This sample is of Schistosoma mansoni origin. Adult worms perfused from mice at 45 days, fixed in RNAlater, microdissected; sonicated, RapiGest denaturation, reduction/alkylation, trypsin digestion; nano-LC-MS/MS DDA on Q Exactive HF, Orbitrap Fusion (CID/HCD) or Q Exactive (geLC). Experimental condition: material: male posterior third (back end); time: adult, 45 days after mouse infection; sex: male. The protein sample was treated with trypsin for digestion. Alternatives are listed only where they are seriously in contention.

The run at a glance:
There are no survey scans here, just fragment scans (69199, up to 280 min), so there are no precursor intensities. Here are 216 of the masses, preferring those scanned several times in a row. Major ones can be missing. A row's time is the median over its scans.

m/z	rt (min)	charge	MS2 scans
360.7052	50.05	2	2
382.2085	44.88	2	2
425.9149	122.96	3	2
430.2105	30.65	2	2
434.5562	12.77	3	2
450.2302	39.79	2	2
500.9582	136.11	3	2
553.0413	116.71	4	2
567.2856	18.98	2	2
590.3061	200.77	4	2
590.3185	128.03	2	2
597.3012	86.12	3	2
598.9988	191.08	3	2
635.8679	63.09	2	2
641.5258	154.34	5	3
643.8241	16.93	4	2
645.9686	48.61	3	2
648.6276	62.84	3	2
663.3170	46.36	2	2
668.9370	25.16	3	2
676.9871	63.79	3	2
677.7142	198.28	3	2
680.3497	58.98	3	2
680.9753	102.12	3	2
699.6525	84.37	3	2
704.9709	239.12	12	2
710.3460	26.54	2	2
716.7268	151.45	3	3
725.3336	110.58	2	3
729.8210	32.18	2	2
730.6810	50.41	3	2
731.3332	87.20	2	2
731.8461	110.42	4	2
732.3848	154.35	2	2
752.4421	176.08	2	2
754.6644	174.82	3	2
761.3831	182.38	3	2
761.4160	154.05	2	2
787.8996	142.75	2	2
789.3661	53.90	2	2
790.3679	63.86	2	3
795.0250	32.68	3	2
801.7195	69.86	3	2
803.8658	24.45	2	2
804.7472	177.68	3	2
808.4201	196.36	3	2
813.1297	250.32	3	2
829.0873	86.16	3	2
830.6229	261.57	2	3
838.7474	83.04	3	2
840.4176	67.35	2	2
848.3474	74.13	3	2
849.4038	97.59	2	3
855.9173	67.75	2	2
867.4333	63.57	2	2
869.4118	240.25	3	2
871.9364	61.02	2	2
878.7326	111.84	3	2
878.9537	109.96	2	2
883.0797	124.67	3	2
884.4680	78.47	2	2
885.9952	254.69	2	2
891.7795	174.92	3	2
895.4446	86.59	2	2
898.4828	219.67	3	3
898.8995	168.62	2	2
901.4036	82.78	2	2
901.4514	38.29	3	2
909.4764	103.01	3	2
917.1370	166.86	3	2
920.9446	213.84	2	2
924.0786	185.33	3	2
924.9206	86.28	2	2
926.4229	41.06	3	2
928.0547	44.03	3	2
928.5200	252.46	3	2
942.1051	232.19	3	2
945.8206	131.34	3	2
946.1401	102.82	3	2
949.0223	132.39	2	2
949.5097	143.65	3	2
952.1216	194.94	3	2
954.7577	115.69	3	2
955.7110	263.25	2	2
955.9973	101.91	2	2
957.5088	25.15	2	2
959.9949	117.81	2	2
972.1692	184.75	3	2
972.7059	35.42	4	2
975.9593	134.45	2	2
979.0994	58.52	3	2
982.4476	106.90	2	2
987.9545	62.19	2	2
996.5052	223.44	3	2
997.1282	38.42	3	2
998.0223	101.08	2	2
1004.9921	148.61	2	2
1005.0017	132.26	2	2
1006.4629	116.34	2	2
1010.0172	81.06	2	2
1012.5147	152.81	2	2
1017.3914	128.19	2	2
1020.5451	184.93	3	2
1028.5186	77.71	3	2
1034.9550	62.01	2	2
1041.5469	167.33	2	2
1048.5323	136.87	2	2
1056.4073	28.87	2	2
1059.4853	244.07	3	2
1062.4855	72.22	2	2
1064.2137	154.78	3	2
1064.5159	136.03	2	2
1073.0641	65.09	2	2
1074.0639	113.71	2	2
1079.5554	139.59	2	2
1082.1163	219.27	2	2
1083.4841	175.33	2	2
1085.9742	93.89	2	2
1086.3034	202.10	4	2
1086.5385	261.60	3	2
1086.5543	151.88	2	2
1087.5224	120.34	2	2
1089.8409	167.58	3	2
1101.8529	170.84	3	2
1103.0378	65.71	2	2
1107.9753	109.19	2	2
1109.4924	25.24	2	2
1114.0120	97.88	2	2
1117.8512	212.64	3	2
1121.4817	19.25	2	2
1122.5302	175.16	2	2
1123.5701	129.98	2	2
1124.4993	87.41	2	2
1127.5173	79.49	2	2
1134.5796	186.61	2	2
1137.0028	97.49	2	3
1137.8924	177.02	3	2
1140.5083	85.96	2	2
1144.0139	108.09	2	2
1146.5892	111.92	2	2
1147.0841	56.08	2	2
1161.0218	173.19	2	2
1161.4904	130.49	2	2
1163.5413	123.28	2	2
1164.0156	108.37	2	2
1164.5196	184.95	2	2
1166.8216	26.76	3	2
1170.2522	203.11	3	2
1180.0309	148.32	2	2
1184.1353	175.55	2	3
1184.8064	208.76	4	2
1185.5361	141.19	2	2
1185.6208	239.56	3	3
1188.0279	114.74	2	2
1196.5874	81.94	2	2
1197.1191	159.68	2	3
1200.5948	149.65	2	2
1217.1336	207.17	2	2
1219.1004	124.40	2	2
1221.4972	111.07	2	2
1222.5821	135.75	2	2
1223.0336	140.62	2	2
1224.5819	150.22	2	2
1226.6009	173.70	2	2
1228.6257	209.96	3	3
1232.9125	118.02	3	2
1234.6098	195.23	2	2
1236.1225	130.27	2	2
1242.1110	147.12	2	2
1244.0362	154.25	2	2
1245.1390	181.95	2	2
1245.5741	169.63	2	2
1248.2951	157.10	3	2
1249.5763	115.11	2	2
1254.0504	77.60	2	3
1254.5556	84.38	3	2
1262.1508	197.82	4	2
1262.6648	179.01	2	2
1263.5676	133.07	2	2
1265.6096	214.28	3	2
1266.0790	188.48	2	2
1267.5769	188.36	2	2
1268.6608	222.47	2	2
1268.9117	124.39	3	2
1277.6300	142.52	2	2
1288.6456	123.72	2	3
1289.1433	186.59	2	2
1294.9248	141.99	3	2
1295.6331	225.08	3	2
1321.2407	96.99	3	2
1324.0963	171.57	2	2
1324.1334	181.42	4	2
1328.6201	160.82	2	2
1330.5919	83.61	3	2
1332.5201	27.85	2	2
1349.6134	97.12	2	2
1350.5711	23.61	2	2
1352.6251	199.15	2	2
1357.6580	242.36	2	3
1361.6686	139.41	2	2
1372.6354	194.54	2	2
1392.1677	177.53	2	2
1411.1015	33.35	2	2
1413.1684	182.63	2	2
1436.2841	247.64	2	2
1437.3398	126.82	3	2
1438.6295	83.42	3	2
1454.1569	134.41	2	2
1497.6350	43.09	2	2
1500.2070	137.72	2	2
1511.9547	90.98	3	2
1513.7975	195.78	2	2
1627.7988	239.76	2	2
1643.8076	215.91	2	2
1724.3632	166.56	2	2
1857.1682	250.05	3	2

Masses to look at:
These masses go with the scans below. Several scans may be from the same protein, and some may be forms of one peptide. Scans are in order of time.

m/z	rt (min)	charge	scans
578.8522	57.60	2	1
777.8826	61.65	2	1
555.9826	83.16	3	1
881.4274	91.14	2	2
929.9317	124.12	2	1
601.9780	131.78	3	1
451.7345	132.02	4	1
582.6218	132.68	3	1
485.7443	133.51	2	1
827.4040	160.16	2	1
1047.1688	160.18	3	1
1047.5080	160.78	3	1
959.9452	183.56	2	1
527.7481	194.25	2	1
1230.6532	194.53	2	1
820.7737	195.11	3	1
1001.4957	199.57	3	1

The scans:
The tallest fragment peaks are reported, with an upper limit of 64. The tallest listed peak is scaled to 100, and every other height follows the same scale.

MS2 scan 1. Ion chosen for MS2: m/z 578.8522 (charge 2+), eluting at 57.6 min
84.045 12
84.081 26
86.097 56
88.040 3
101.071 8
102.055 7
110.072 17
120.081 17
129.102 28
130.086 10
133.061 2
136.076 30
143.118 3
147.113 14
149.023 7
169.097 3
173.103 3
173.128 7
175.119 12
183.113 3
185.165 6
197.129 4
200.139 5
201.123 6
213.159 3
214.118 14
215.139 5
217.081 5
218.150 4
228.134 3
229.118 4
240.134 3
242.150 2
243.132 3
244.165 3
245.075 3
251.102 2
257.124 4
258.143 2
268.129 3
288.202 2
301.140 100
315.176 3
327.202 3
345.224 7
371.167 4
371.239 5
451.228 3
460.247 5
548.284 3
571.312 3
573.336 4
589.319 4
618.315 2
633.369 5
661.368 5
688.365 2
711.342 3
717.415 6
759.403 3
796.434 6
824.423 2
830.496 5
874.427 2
Leading candidate: VNLLKEELAK - 0.99
From: Fe2OG dioxygenase domain-containing protein (A0A5K4FFP2)
Peak labels: 84.045 -> E-18 immonium; 84.081 -> K-17 immonium; 86.097 -> L/I immonium; 102.055 -> E immonium; 129.102 -> y1-18; 130.086 -> y1-17; 147.113 -> y1; 200.139 -> y2-18; 201.123 -> y2-17; 214.118 -> b2; 218.150 -> y2; 327.202 -> b3; 571.312 -> y5-18; 589.319 -> y5; 717.415 -> y6; 830.496 -> y7

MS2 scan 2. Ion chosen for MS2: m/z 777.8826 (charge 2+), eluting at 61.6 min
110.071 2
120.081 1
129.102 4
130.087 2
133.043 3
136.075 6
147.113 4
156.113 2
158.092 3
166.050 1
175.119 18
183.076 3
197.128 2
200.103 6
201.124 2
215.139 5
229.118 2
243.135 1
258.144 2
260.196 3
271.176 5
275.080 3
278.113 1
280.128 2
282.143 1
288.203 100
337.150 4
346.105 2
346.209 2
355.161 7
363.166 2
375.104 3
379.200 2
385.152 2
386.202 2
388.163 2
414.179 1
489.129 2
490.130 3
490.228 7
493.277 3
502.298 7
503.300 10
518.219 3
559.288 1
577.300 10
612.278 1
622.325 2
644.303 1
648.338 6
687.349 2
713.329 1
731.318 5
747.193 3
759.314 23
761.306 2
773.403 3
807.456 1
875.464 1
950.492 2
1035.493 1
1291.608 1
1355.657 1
Leading candidate: AQYNQSQLEFAQK - 0.90
From: Synaptosomal-associated protein (A0A3Q0KRU9)
Peak labels: 120.081 -> F immonium; 129.102 -> y1-18; 130.087 -> y1-17; 136.075 -> Y immonium; 147.113 -> y1; 183.076 -> b2-17; 200.103 -> b2; 258.144 -> y2-17; 346.209 -> y3; 363.166 -> b3; 493.277 -> y4; 622.325 -> y5; 950.492 -> y8; 1355.657 -> y11

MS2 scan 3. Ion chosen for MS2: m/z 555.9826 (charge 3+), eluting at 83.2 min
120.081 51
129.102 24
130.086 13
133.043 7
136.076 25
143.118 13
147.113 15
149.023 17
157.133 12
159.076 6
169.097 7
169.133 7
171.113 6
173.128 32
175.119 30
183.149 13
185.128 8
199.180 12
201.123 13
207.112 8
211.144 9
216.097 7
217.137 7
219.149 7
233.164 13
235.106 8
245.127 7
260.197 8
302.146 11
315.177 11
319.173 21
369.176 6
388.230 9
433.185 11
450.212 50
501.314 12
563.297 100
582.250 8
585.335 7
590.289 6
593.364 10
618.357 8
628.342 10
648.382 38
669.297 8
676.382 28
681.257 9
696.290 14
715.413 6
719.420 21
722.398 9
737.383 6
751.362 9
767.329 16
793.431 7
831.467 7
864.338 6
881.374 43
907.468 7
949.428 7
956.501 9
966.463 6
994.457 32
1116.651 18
Leading candidate: IFSTTPIIAHGNGPIK - 0.90
From: Fe2OG dioxygenase domain-containing protein (A0A5K4FFP2)
Peak labels: 120.081 -> F immonium; 129.102 -> y1-18; 130.086 -> y1-17; 147.113 -> y1; 233.164 -> a2; 260.197 -> y2; 585.335 -> y6; 722.398 -> y7; 793.431 -> y8; 1116.651 -> y11

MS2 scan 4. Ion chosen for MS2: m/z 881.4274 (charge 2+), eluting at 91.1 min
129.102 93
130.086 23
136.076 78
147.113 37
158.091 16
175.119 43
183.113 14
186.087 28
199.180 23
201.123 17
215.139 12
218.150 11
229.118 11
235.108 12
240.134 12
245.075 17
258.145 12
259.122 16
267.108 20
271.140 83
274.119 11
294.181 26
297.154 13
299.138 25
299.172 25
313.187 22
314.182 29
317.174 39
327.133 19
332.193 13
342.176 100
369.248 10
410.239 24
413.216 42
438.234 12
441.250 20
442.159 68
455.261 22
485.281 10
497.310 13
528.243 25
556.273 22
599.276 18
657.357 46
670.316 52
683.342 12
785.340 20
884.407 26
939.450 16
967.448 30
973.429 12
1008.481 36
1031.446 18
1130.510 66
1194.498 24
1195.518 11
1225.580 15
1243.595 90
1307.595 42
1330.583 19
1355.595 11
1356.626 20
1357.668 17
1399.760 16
Leading candidate: GVNAIIYM[+15.9949]VDAADHEK - 0.99
From: ADP-ribosylation factor-like 10, arl10 (G4VC98)
Peak labels: 129.102 -> a2; 130.086 -> y1-17; 136.076 -> Y immonium; 147.113 -> y1; 158.091 -> int NA-28; 186.087 -> int NA; 258.145 -> y2-18; 267.108 -> int HE; 271.140 -> b3; 299.172 -> int NAI; 314.182 -> a4; 342.176 -> b4; 413.216 -> y3; 438.234 -> b5-17; 455.261 -> b5; 528.243 -> y4; 599.276 -> y5; 670.316 -> y6; 785.340 -> y7; 884.407 -> y8; 967.448 -> y9-64; 1031.446 -> y9; 1130.510 -> y10-64; 1194.498 -> y10; 1243.595 -> y11-64; 1307.595 -> y11

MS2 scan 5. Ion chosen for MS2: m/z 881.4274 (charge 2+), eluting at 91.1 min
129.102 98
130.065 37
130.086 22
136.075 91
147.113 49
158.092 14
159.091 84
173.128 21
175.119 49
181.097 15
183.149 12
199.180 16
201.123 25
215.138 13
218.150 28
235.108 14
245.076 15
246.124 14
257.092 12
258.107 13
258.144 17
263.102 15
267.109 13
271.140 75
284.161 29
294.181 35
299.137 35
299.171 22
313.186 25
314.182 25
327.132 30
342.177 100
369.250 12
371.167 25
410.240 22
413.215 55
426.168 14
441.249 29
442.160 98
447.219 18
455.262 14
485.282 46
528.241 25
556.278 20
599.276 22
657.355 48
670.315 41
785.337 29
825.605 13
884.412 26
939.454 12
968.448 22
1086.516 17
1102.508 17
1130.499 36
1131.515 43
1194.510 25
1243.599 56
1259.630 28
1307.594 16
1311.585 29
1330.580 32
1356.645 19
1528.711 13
Same precursor as scan 4 and at about the same time. The peaks in common include scan 4's y3, y4, y5, y6, y7, y8, y10 and y11.
Leading candidate: GVNAIIYM[+15.9949]VDAADHEK - 0.99
From: ADP-ribosylation factor-like 10, arl10 (G4VC98)
Peak labels: 129.102 -> a2; 130.086 -> y1-17; 136.075 -> Y immonium; 147.113 -> y1; 258.107 -> int DAA; 258.144 -> y2-18; 271.140 -> b3; 299.171 -> int NAI; 314.182 -> a4; 342.177 -> b4; 413.215 -> y3; 455.262 -> b5; 528.241 -> y4; 599.276 -> y5; 670.315 -> y6; 785.337 -> y7; 884.412 -> y8; 1194.510 -> y10; 1243.599 -> y11-64; 1307.594 -> y11

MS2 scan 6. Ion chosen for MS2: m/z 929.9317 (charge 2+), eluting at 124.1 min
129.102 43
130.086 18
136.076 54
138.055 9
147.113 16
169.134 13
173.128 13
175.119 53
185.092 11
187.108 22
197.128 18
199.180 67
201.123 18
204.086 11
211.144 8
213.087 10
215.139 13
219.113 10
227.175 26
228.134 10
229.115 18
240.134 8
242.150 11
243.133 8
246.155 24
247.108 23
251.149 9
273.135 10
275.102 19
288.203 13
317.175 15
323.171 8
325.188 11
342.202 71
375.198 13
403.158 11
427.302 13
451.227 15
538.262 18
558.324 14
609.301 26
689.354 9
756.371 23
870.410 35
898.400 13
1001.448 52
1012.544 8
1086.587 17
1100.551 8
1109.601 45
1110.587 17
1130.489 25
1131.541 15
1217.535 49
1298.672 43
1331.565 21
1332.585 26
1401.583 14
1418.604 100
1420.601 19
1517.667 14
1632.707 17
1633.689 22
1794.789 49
Leading candidate: LIDVSNSEMNFAYEAR - 0.99
From: Fe2OG dioxygenase domain-containing protein (A0A5K4FFP2)
Peak labels: 136.076 -> Y immonium; 175.119 -> y1; 187.108 -> int VS; 199.180 -> a2; 219.113 -> int FA; 227.175 -> b2; 246.155 -> y2; 342.202 -> b3; 375.198 -> y3; 538.262 -> y4; 609.301 -> y5; 756.371 -> y6; 870.410 -> y7; 1001.448 -> y8; 1130.489 -> y9; 1331.565 -> y11; 1401.583 -> y12-17; 1418.604 -> y12; 1517.667 -> y13; 1632.707 -> y14

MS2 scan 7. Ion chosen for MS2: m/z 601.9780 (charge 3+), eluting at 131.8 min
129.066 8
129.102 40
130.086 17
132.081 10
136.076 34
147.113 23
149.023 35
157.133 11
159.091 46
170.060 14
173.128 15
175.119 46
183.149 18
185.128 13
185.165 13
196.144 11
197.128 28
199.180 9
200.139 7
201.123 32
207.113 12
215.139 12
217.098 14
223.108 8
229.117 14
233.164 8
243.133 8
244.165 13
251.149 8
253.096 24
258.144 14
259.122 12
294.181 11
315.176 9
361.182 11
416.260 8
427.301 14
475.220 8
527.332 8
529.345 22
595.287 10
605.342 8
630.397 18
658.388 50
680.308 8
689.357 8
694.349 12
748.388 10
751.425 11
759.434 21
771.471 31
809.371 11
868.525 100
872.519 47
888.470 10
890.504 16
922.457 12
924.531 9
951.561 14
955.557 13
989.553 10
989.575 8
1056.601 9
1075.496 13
Leading candidate: QIGWEEHWLHVLEK - 0.60
From: Fe2OG dioxygenase domain-containing protein (A0A5K4FFP2), if the peptide is right
Peak labels: 129.102 -> y1-18; 130.086 -> y1-17; 147.113 -> y1; 159.091 -> W immonium; 258.144 -> y2-18; 924.531 -> y7

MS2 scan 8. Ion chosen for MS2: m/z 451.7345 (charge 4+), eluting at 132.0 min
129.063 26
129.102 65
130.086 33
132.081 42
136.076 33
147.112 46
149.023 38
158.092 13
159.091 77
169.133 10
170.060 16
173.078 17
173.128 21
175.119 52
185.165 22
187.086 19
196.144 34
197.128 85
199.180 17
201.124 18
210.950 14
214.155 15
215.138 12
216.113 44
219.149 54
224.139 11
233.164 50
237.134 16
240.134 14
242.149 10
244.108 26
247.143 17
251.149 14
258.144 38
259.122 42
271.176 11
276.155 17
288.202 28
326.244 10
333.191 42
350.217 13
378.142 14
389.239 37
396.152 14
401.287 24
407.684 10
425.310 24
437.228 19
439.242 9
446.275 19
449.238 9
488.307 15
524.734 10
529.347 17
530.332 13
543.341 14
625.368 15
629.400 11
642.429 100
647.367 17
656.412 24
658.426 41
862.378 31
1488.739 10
Leading candidate: QIGWEEHWLHVLEK - 0.90
From: Fe2OG dioxygenase domain-containing protein (A0A5K4FFP2)
Peak labels: 129.102 -> y1-18; 130.086 -> y1-17; 147.112 -> y1; 159.091 -> W immonium; 214.155 -> a2; 224.139 -> b2-18; 242.149 -> b2; 258.144 -> y2-18; 271.176 -> a3; 276.155 -> y2; 350.217 -> int LHV; 378.142 -> int EEH-18; 389.239 -> y3; 396.152 -> int EEH; 437.228 -> int HWL; 488.307 -> y4; 524.734 -> b8-18^2+; 625.368 -> y5; 862.378 -> b7-18

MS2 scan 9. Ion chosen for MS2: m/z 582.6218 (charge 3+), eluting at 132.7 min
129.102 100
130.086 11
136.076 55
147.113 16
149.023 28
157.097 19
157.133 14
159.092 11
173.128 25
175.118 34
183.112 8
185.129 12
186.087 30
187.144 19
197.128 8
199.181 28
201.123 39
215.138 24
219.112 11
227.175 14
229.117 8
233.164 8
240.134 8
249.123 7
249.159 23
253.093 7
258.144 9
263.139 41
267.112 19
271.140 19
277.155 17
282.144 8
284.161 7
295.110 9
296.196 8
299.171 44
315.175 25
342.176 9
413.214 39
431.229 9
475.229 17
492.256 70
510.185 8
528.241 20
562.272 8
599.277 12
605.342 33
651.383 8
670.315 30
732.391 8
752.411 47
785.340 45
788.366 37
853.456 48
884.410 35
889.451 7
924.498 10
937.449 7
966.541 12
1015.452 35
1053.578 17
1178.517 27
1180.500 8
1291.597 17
Compared with scan 4, the neutral mass is about 16.00 Da lighter. The peaks in common include that scan's b4, y1, y3, y4, y5, y6, y7 and y8. Moved by the same mass: scan 4's y9 to 1015.452, y10 to 1178.517, y11 to 1291.597.
Leading candidate: GVNAIIYMVDAADHEK - 0.99
From: ADP-ribosylation factor-like 10, arl10 (G4VC98)
Peak labels: 129.102 -> a2; 130.086 -> y1-17; 136.076 -> Y immonium; 147.113 -> y1; 157.097 -> b2; 258.144 -> y2-18; 271.140 -> b3; 299.171 -> int NAI; 342.176 -> b4; 413.214 -> y3; 528.241 -> y4; 599.277 -> y5; 670.315 -> y6; 785.340 -> y7; 884.410 -> y8; 1015.452 -> y9; 1178.517 -> y10; 1291.597 -> y11

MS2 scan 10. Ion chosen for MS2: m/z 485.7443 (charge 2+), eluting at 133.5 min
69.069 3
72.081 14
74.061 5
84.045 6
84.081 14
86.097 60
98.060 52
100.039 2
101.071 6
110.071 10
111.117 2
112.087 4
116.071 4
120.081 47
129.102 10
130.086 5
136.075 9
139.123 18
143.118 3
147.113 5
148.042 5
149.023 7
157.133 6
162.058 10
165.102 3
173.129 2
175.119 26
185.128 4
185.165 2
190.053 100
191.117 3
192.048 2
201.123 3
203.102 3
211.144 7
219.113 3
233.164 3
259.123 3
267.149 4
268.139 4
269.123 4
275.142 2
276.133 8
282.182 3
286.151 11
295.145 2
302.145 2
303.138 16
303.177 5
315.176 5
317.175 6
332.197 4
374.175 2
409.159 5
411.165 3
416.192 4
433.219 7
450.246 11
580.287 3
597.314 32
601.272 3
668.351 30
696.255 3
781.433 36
Leading candidate: [+42.0106]-M[+15.9949]LAFFQR - 0.99
From: ADP-ribosylation factor-like 10, arl10 (G4VC98)
Peak labels: 84.045 -> Q-17 immonium; 86.097 -> L/I immonium; 101.071 -> Q immonium; 112.087 -> R-17 immonium; 120.081 -> F immonium; 157.133 -> int LA-28; 162.058 -> a1; 175.119 -> y1; 185.128 -> int LA; 190.053 -> b1; 191.117 -> int AF-28; 219.113 -> int AF; 267.149 -> int FF-28; 275.142 -> a2; 276.133 -> int FQ; 286.151 -> y2-17; 295.145 -> int FF; 303.138 -> b2; 303.177 -> y2; 332.197 -> int LAF; 374.175 -> b3; 433.219 -> y3-17; 450.246 -> y3; 580.287 -> y4-17; 597.314 -> y4; 668.351 -> y5; 781.433 -> y6

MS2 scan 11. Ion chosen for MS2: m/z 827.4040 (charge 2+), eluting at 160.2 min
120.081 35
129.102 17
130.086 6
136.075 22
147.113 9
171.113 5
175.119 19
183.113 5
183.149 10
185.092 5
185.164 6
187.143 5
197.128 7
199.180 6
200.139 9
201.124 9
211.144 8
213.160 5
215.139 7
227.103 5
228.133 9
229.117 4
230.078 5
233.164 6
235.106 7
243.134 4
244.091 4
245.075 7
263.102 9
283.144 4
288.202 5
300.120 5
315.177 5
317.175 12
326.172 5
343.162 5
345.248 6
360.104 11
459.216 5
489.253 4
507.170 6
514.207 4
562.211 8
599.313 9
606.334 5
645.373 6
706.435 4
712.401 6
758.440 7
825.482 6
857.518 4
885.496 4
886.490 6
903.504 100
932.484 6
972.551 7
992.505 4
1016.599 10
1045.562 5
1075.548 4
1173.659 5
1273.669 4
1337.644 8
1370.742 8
Leading candidate: FDEDMIPTVGFNLR - 0.99
From: ADP-ribosylation factor-like 10, arl10 (G4VC98)
Peak labels: 120.081 -> F immonium; 175.119 -> y1; 235.106 -> a2; 263.102 -> b2; 288.202 -> y2; 360.104 -> int DED; 507.170 -> b4; 606.334 -> y5; 885.496 -> y8-18; 903.504 -> y8; 1016.599 -> y9

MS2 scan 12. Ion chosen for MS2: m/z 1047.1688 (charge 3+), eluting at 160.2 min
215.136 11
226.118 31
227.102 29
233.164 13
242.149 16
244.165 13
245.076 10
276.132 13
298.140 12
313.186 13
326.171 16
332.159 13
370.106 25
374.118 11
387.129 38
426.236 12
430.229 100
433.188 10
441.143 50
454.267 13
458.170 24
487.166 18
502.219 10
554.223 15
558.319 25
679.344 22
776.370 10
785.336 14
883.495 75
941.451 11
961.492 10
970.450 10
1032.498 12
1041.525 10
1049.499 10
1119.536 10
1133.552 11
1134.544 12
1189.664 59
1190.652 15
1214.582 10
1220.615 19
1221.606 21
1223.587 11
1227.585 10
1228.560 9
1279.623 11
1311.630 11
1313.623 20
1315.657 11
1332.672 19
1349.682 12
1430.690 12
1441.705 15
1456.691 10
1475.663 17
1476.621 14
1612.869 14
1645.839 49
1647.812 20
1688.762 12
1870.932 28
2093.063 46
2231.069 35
Leading candidate: VIFSAEEFC[+57.0215]WPQPSLQSSYPEVKPGEK - 0.90
From: Fe2OG dioxygenase domain-containing protein (A0A5K4FFP2)
Peak labels: 326.171 -> int PEV; 426.236 -> int QPSL; 430.229 -> y4; 454.267 -> int PEVK; 558.319 -> y5; 776.370 -> b7; 883.495 -> y8; 1220.615 -> y11; 1311.630 -> y22^2+; 1645.839 -> y15; 1870.932 -> y17

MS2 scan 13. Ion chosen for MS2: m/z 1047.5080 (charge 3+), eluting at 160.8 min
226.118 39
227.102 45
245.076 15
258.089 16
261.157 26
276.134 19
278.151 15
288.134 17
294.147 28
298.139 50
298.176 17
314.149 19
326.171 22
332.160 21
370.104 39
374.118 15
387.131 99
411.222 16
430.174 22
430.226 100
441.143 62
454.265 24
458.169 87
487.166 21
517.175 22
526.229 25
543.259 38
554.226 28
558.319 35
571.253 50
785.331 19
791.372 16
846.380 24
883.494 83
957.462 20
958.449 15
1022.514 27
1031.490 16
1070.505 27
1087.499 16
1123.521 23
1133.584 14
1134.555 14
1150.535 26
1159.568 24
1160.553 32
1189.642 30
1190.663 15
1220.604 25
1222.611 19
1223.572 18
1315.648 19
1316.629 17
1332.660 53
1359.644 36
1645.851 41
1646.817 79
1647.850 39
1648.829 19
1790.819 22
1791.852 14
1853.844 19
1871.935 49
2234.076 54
Leading candidate: VIFSAEEFC[+57.0215]WPQPSLQSSYPEVKPGEK as its M+1 isotope - 0.40 or VIFSAEEFC[+57.0215]WPQ[+0.9840]PSLQSSYPEVKPGEK - 0.25 or VIFSAEEFC[+57.0215]WPQPSLQ[+0.9840]SSYPEVKPGEK - 0.20
Either deamidation, or the instrument picked a heavier isotope.
From: Fe2OG dioxygenase domain-containing protein (A0A5K4FFP2)
Peak labels (top candidate): 430.226 -> y4; 558.319 -> y5; 883.494 -> y8; 1133.584 -> y10; 1220.604 -> y11; 1645.851 -> y15; 1791.852 -> b15

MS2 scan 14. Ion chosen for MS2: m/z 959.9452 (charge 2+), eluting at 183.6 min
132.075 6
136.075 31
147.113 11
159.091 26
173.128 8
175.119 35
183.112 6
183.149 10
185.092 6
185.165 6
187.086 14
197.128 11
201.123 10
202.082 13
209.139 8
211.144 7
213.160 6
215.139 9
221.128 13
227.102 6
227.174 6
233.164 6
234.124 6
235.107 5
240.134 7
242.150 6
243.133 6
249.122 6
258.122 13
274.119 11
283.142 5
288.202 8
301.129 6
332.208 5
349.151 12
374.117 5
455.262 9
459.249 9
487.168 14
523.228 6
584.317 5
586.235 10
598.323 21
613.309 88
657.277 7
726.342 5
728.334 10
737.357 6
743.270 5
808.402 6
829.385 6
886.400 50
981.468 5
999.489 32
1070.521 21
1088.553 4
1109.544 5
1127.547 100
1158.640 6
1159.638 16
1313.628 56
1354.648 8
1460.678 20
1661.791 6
Leading candidate: AWSNFWGALGTDGFYAR - 0.99
From: Fe2OG dioxygenase domain-containing protein (A0A5K4FFP2)
Peak labels: 136.075 -> Y immonium; 159.091 -> W immonium; 175.119 -> y1; 202.082 -> int SN; 235.107 -> int YA; 242.150 -> int GAL; 258.122 -> b2; 274.119 -> int WS; 349.151 -> int SNF; 613.309 -> y5; 728.334 -> y6; 829.385 -> y7; 886.400 -> y8; 981.468 -> y9-18; 999.489 -> y9; 1070.521 -> y10; 1109.544 -> y11-18; 1127.547 -> y11; 1313.628 -> y12; 1460.678 -> y13

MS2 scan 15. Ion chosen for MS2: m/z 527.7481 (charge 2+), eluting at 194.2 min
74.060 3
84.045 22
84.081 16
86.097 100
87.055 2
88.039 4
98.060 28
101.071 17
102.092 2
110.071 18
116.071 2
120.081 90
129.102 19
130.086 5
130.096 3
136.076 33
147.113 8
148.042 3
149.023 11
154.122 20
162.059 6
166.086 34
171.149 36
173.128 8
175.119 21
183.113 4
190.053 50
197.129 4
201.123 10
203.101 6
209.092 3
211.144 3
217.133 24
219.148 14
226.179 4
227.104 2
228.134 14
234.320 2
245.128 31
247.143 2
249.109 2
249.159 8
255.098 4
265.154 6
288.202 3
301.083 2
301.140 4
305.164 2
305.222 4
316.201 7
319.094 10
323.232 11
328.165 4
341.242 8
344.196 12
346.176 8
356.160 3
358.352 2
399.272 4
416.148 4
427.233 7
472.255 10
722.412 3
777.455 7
Leading candidate: no peptide assigned

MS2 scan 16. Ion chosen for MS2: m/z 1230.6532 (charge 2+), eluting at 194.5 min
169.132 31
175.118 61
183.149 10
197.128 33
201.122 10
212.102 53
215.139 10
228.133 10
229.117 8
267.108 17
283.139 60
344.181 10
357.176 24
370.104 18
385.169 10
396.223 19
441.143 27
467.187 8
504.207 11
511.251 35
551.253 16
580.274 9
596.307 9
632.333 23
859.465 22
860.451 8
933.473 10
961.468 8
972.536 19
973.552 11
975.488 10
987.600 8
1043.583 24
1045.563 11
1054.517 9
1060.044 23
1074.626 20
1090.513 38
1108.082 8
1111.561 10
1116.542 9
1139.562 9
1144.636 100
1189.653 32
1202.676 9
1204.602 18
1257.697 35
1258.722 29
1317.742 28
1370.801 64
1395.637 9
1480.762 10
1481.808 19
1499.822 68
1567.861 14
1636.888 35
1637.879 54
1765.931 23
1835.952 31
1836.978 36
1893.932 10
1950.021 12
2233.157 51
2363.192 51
Leading candidate: DLPNALAEHELITALNLGAITDR - 0.99
From: ADP-ribosylation factor-like 10, arl10 (G4VC98)
Peak labels: 175.118 -> y1; 197.128 -> int IT-18; 201.122 -> a2; 212.102 -> int PN; 215.139 -> int IT; 228.133 -> int LN; 229.117 -> b2; 267.108 -> int EH; 283.139 -> int PNA; 396.223 -> int LPNA; 467.187 -> int AEHE; 511.251 -> b5; 632.333 -> y6; 859.465 -> y8; 933.473 -> a9; 961.468 -> b9; 972.536 -> y9; 1043.583 -> y10; 1090.513 -> b10; 1108.082 -> y21-17^2+; 1144.636 -> y11; 1257.697 -> y12; 1370.801 -> y13; 1481.808 -> y14-18; 1499.822 -> y14; 1636.888 -> y15; 1637.879 -> y15 13C; 1765.931 -> y16; 1836.978 -> y17

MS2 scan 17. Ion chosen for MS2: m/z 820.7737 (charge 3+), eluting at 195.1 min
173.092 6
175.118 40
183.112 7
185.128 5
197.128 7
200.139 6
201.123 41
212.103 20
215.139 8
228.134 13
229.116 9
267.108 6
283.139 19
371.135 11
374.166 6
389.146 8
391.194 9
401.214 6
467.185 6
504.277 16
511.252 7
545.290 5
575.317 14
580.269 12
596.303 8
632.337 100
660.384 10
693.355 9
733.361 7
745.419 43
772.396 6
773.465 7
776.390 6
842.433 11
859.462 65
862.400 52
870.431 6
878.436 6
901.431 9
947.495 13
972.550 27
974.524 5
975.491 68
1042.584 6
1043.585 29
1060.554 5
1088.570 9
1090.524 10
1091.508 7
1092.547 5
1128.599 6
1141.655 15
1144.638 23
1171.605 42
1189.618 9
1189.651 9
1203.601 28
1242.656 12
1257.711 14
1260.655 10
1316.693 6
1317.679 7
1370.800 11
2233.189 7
The same neutral mass as scan 16, at another charge. The peaks in common include that scan's y1, y6, y8, y9, y10, y11, y12 and y13.
Leading candidate: DLPNALAEHELITALNLGAITDR - 0.99
From: ADP-ribosylation factor-like 10, arl10 (G4VC98)
Peak labels: 173.092 -> int TA; 175.118 -> y1; 185.128 -> int AL; 197.128 -> int IT-18; 200.139 -> int LN-28; 201.123 -> a2; 212.103 -> int PN; 215.139 -> int IT; 228.134 -> int LN; 229.116 -> b2; 267.108 -> int EH; 283.139 -> int PNA; 374.166 -> y3-17; 391.194 -> y3; 504.277 -> y4; 511.252 -> b5; 575.317 -> y5; 596.303 -> int PNALAE; 632.337 -> y6; 745.419 -> y7; 842.433 -> y8-17; 859.462 -> y8; 972.550 -> y9; 1043.585 -> y10; 1090.524 -> b10; 1144.638 -> y11; 1203.601 -> b11; 1257.711 -> y12; 1316.693 -> b12; 1370.800 -> y13

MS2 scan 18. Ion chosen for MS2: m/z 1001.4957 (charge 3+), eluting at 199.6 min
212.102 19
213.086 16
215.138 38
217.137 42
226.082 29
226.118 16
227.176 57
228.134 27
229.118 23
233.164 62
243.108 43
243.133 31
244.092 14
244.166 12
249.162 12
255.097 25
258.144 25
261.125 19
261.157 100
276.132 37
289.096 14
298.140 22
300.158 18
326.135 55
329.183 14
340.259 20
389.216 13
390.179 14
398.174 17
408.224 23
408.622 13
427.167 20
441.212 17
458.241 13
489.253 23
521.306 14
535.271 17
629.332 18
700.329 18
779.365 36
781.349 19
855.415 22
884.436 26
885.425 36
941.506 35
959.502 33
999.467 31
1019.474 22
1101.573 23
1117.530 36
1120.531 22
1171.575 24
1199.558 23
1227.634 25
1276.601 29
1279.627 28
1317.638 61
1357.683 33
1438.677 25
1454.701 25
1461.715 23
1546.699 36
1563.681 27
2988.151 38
Leading candidate: IFQNLNGAFSDVELHFNDVTGYLFNK - 0.90
From: Fe2OG dioxygenase domain-containing protein (A0A5K4FFP2)
Peak labels: 233.164 -> a2; 243.108 -> int NGA; 258.144 -> int VTG; 261.157 -> b2; 276.132 -> int GAF; 389.216 -> b3; 408.224 -> y3; 521.306 -> y4; 941.506 -> y8; 1317.638 -> y11; 1454.701 -> y12

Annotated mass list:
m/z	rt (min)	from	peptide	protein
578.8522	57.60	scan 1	VNLLKEELAK	Fe2OG dioxygenase domain-containing protein (A0A5K4FFP2)
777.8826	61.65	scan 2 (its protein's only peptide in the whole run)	AQYNQSQLEFAQK	Synaptosomal-associated protein (A0A3Q0KRU9) (rests on one peptide)
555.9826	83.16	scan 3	IFSTTPIIAHGNGPIK	Fe2OG dioxygenase domain-containing protein (A0A5K4FFP2)
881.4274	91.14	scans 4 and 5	GVNAIIYM[+15.9949]VDAADHEK	ADP-ribosylation factor-like 10, arl10 (G4VC98)
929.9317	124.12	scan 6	LIDVSNSEMNFAYEAR	Fe2OG dioxygenase domain-containing protein (A0A5K4FFP2)
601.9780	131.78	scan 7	QIGWEEHWLHVLEK (uncertain)	Fe2OG dioxygenase domain-containing protein (A0A5K4FFP2), if the peptide is right
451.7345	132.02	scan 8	QIGWEEHWLHVLEK	Fe2OG dioxygenase domain-containing protein (A0A5K4FFP2)
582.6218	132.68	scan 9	GVNAIIYMVDAADHEK	ADP-ribosylation factor-like 10, arl10 (G4VC98)
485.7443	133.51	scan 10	[+42.0106]-M[+15.9949]LAFFQR	ADP-ribosylation factor-like 10, arl10 (G4VC98)
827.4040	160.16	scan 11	FDEDMIPTVGFNLR	ADP-ribosylation factor-like 10, arl10 (G4VC98)
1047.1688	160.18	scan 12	VIFSAEEFC[+57.0215]WPQPSLQSSYPEVKPGEK	Fe2OG dioxygenase domain-containing protein (A0A5K4FFP2)
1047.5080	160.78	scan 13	VIFSAEEFC[+57.0215]WPQPSLQSSYPEVKPGEK as its M+1 isotope (uncertain)	Fe2OG dioxygenase domain-containing protein (A0A5K4FFP2)
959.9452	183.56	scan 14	AWSNFWGALGTDGFYAR	Fe2OG dioxygenase domain-containing protein (A0A5K4FFP2)
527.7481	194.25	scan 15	unknown	-
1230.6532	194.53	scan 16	DLPNALAEHELITALNLGAITDR	ADP-ribosylation factor-like 10, arl10 (G4VC98)
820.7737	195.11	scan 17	DLPNALAEHELITALNLGAITDR	ADP-ribosylation factor-like 10, arl10 (G4VC98)
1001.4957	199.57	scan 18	IFQNLNGAFSDVELHFNDVTGYLFNK	Fe2OG dioxygenase domain-containing protein (A0A5K4FFP2)

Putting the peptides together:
- Scans 1, 3, 6, 8, 12, 13, 14 and 18: 7 peptides of Fe2OG dioxygenase domain-containing protein (A0A5K4FFP2). These scans cover residues 77-86, 123-149, 206-247, 412-428, 463-478 and 599-612 of its 721 residues. Scan 7 may belong here too.
- Scans 4, 5, 9, 10, 11, 16 and 17: 4 peptides of ADP-ribosylation factor-like 10, arl10 (G4VC98). These scans cover residues 1-7, 45-58, 88-103 and 133-155 of its 185 residues.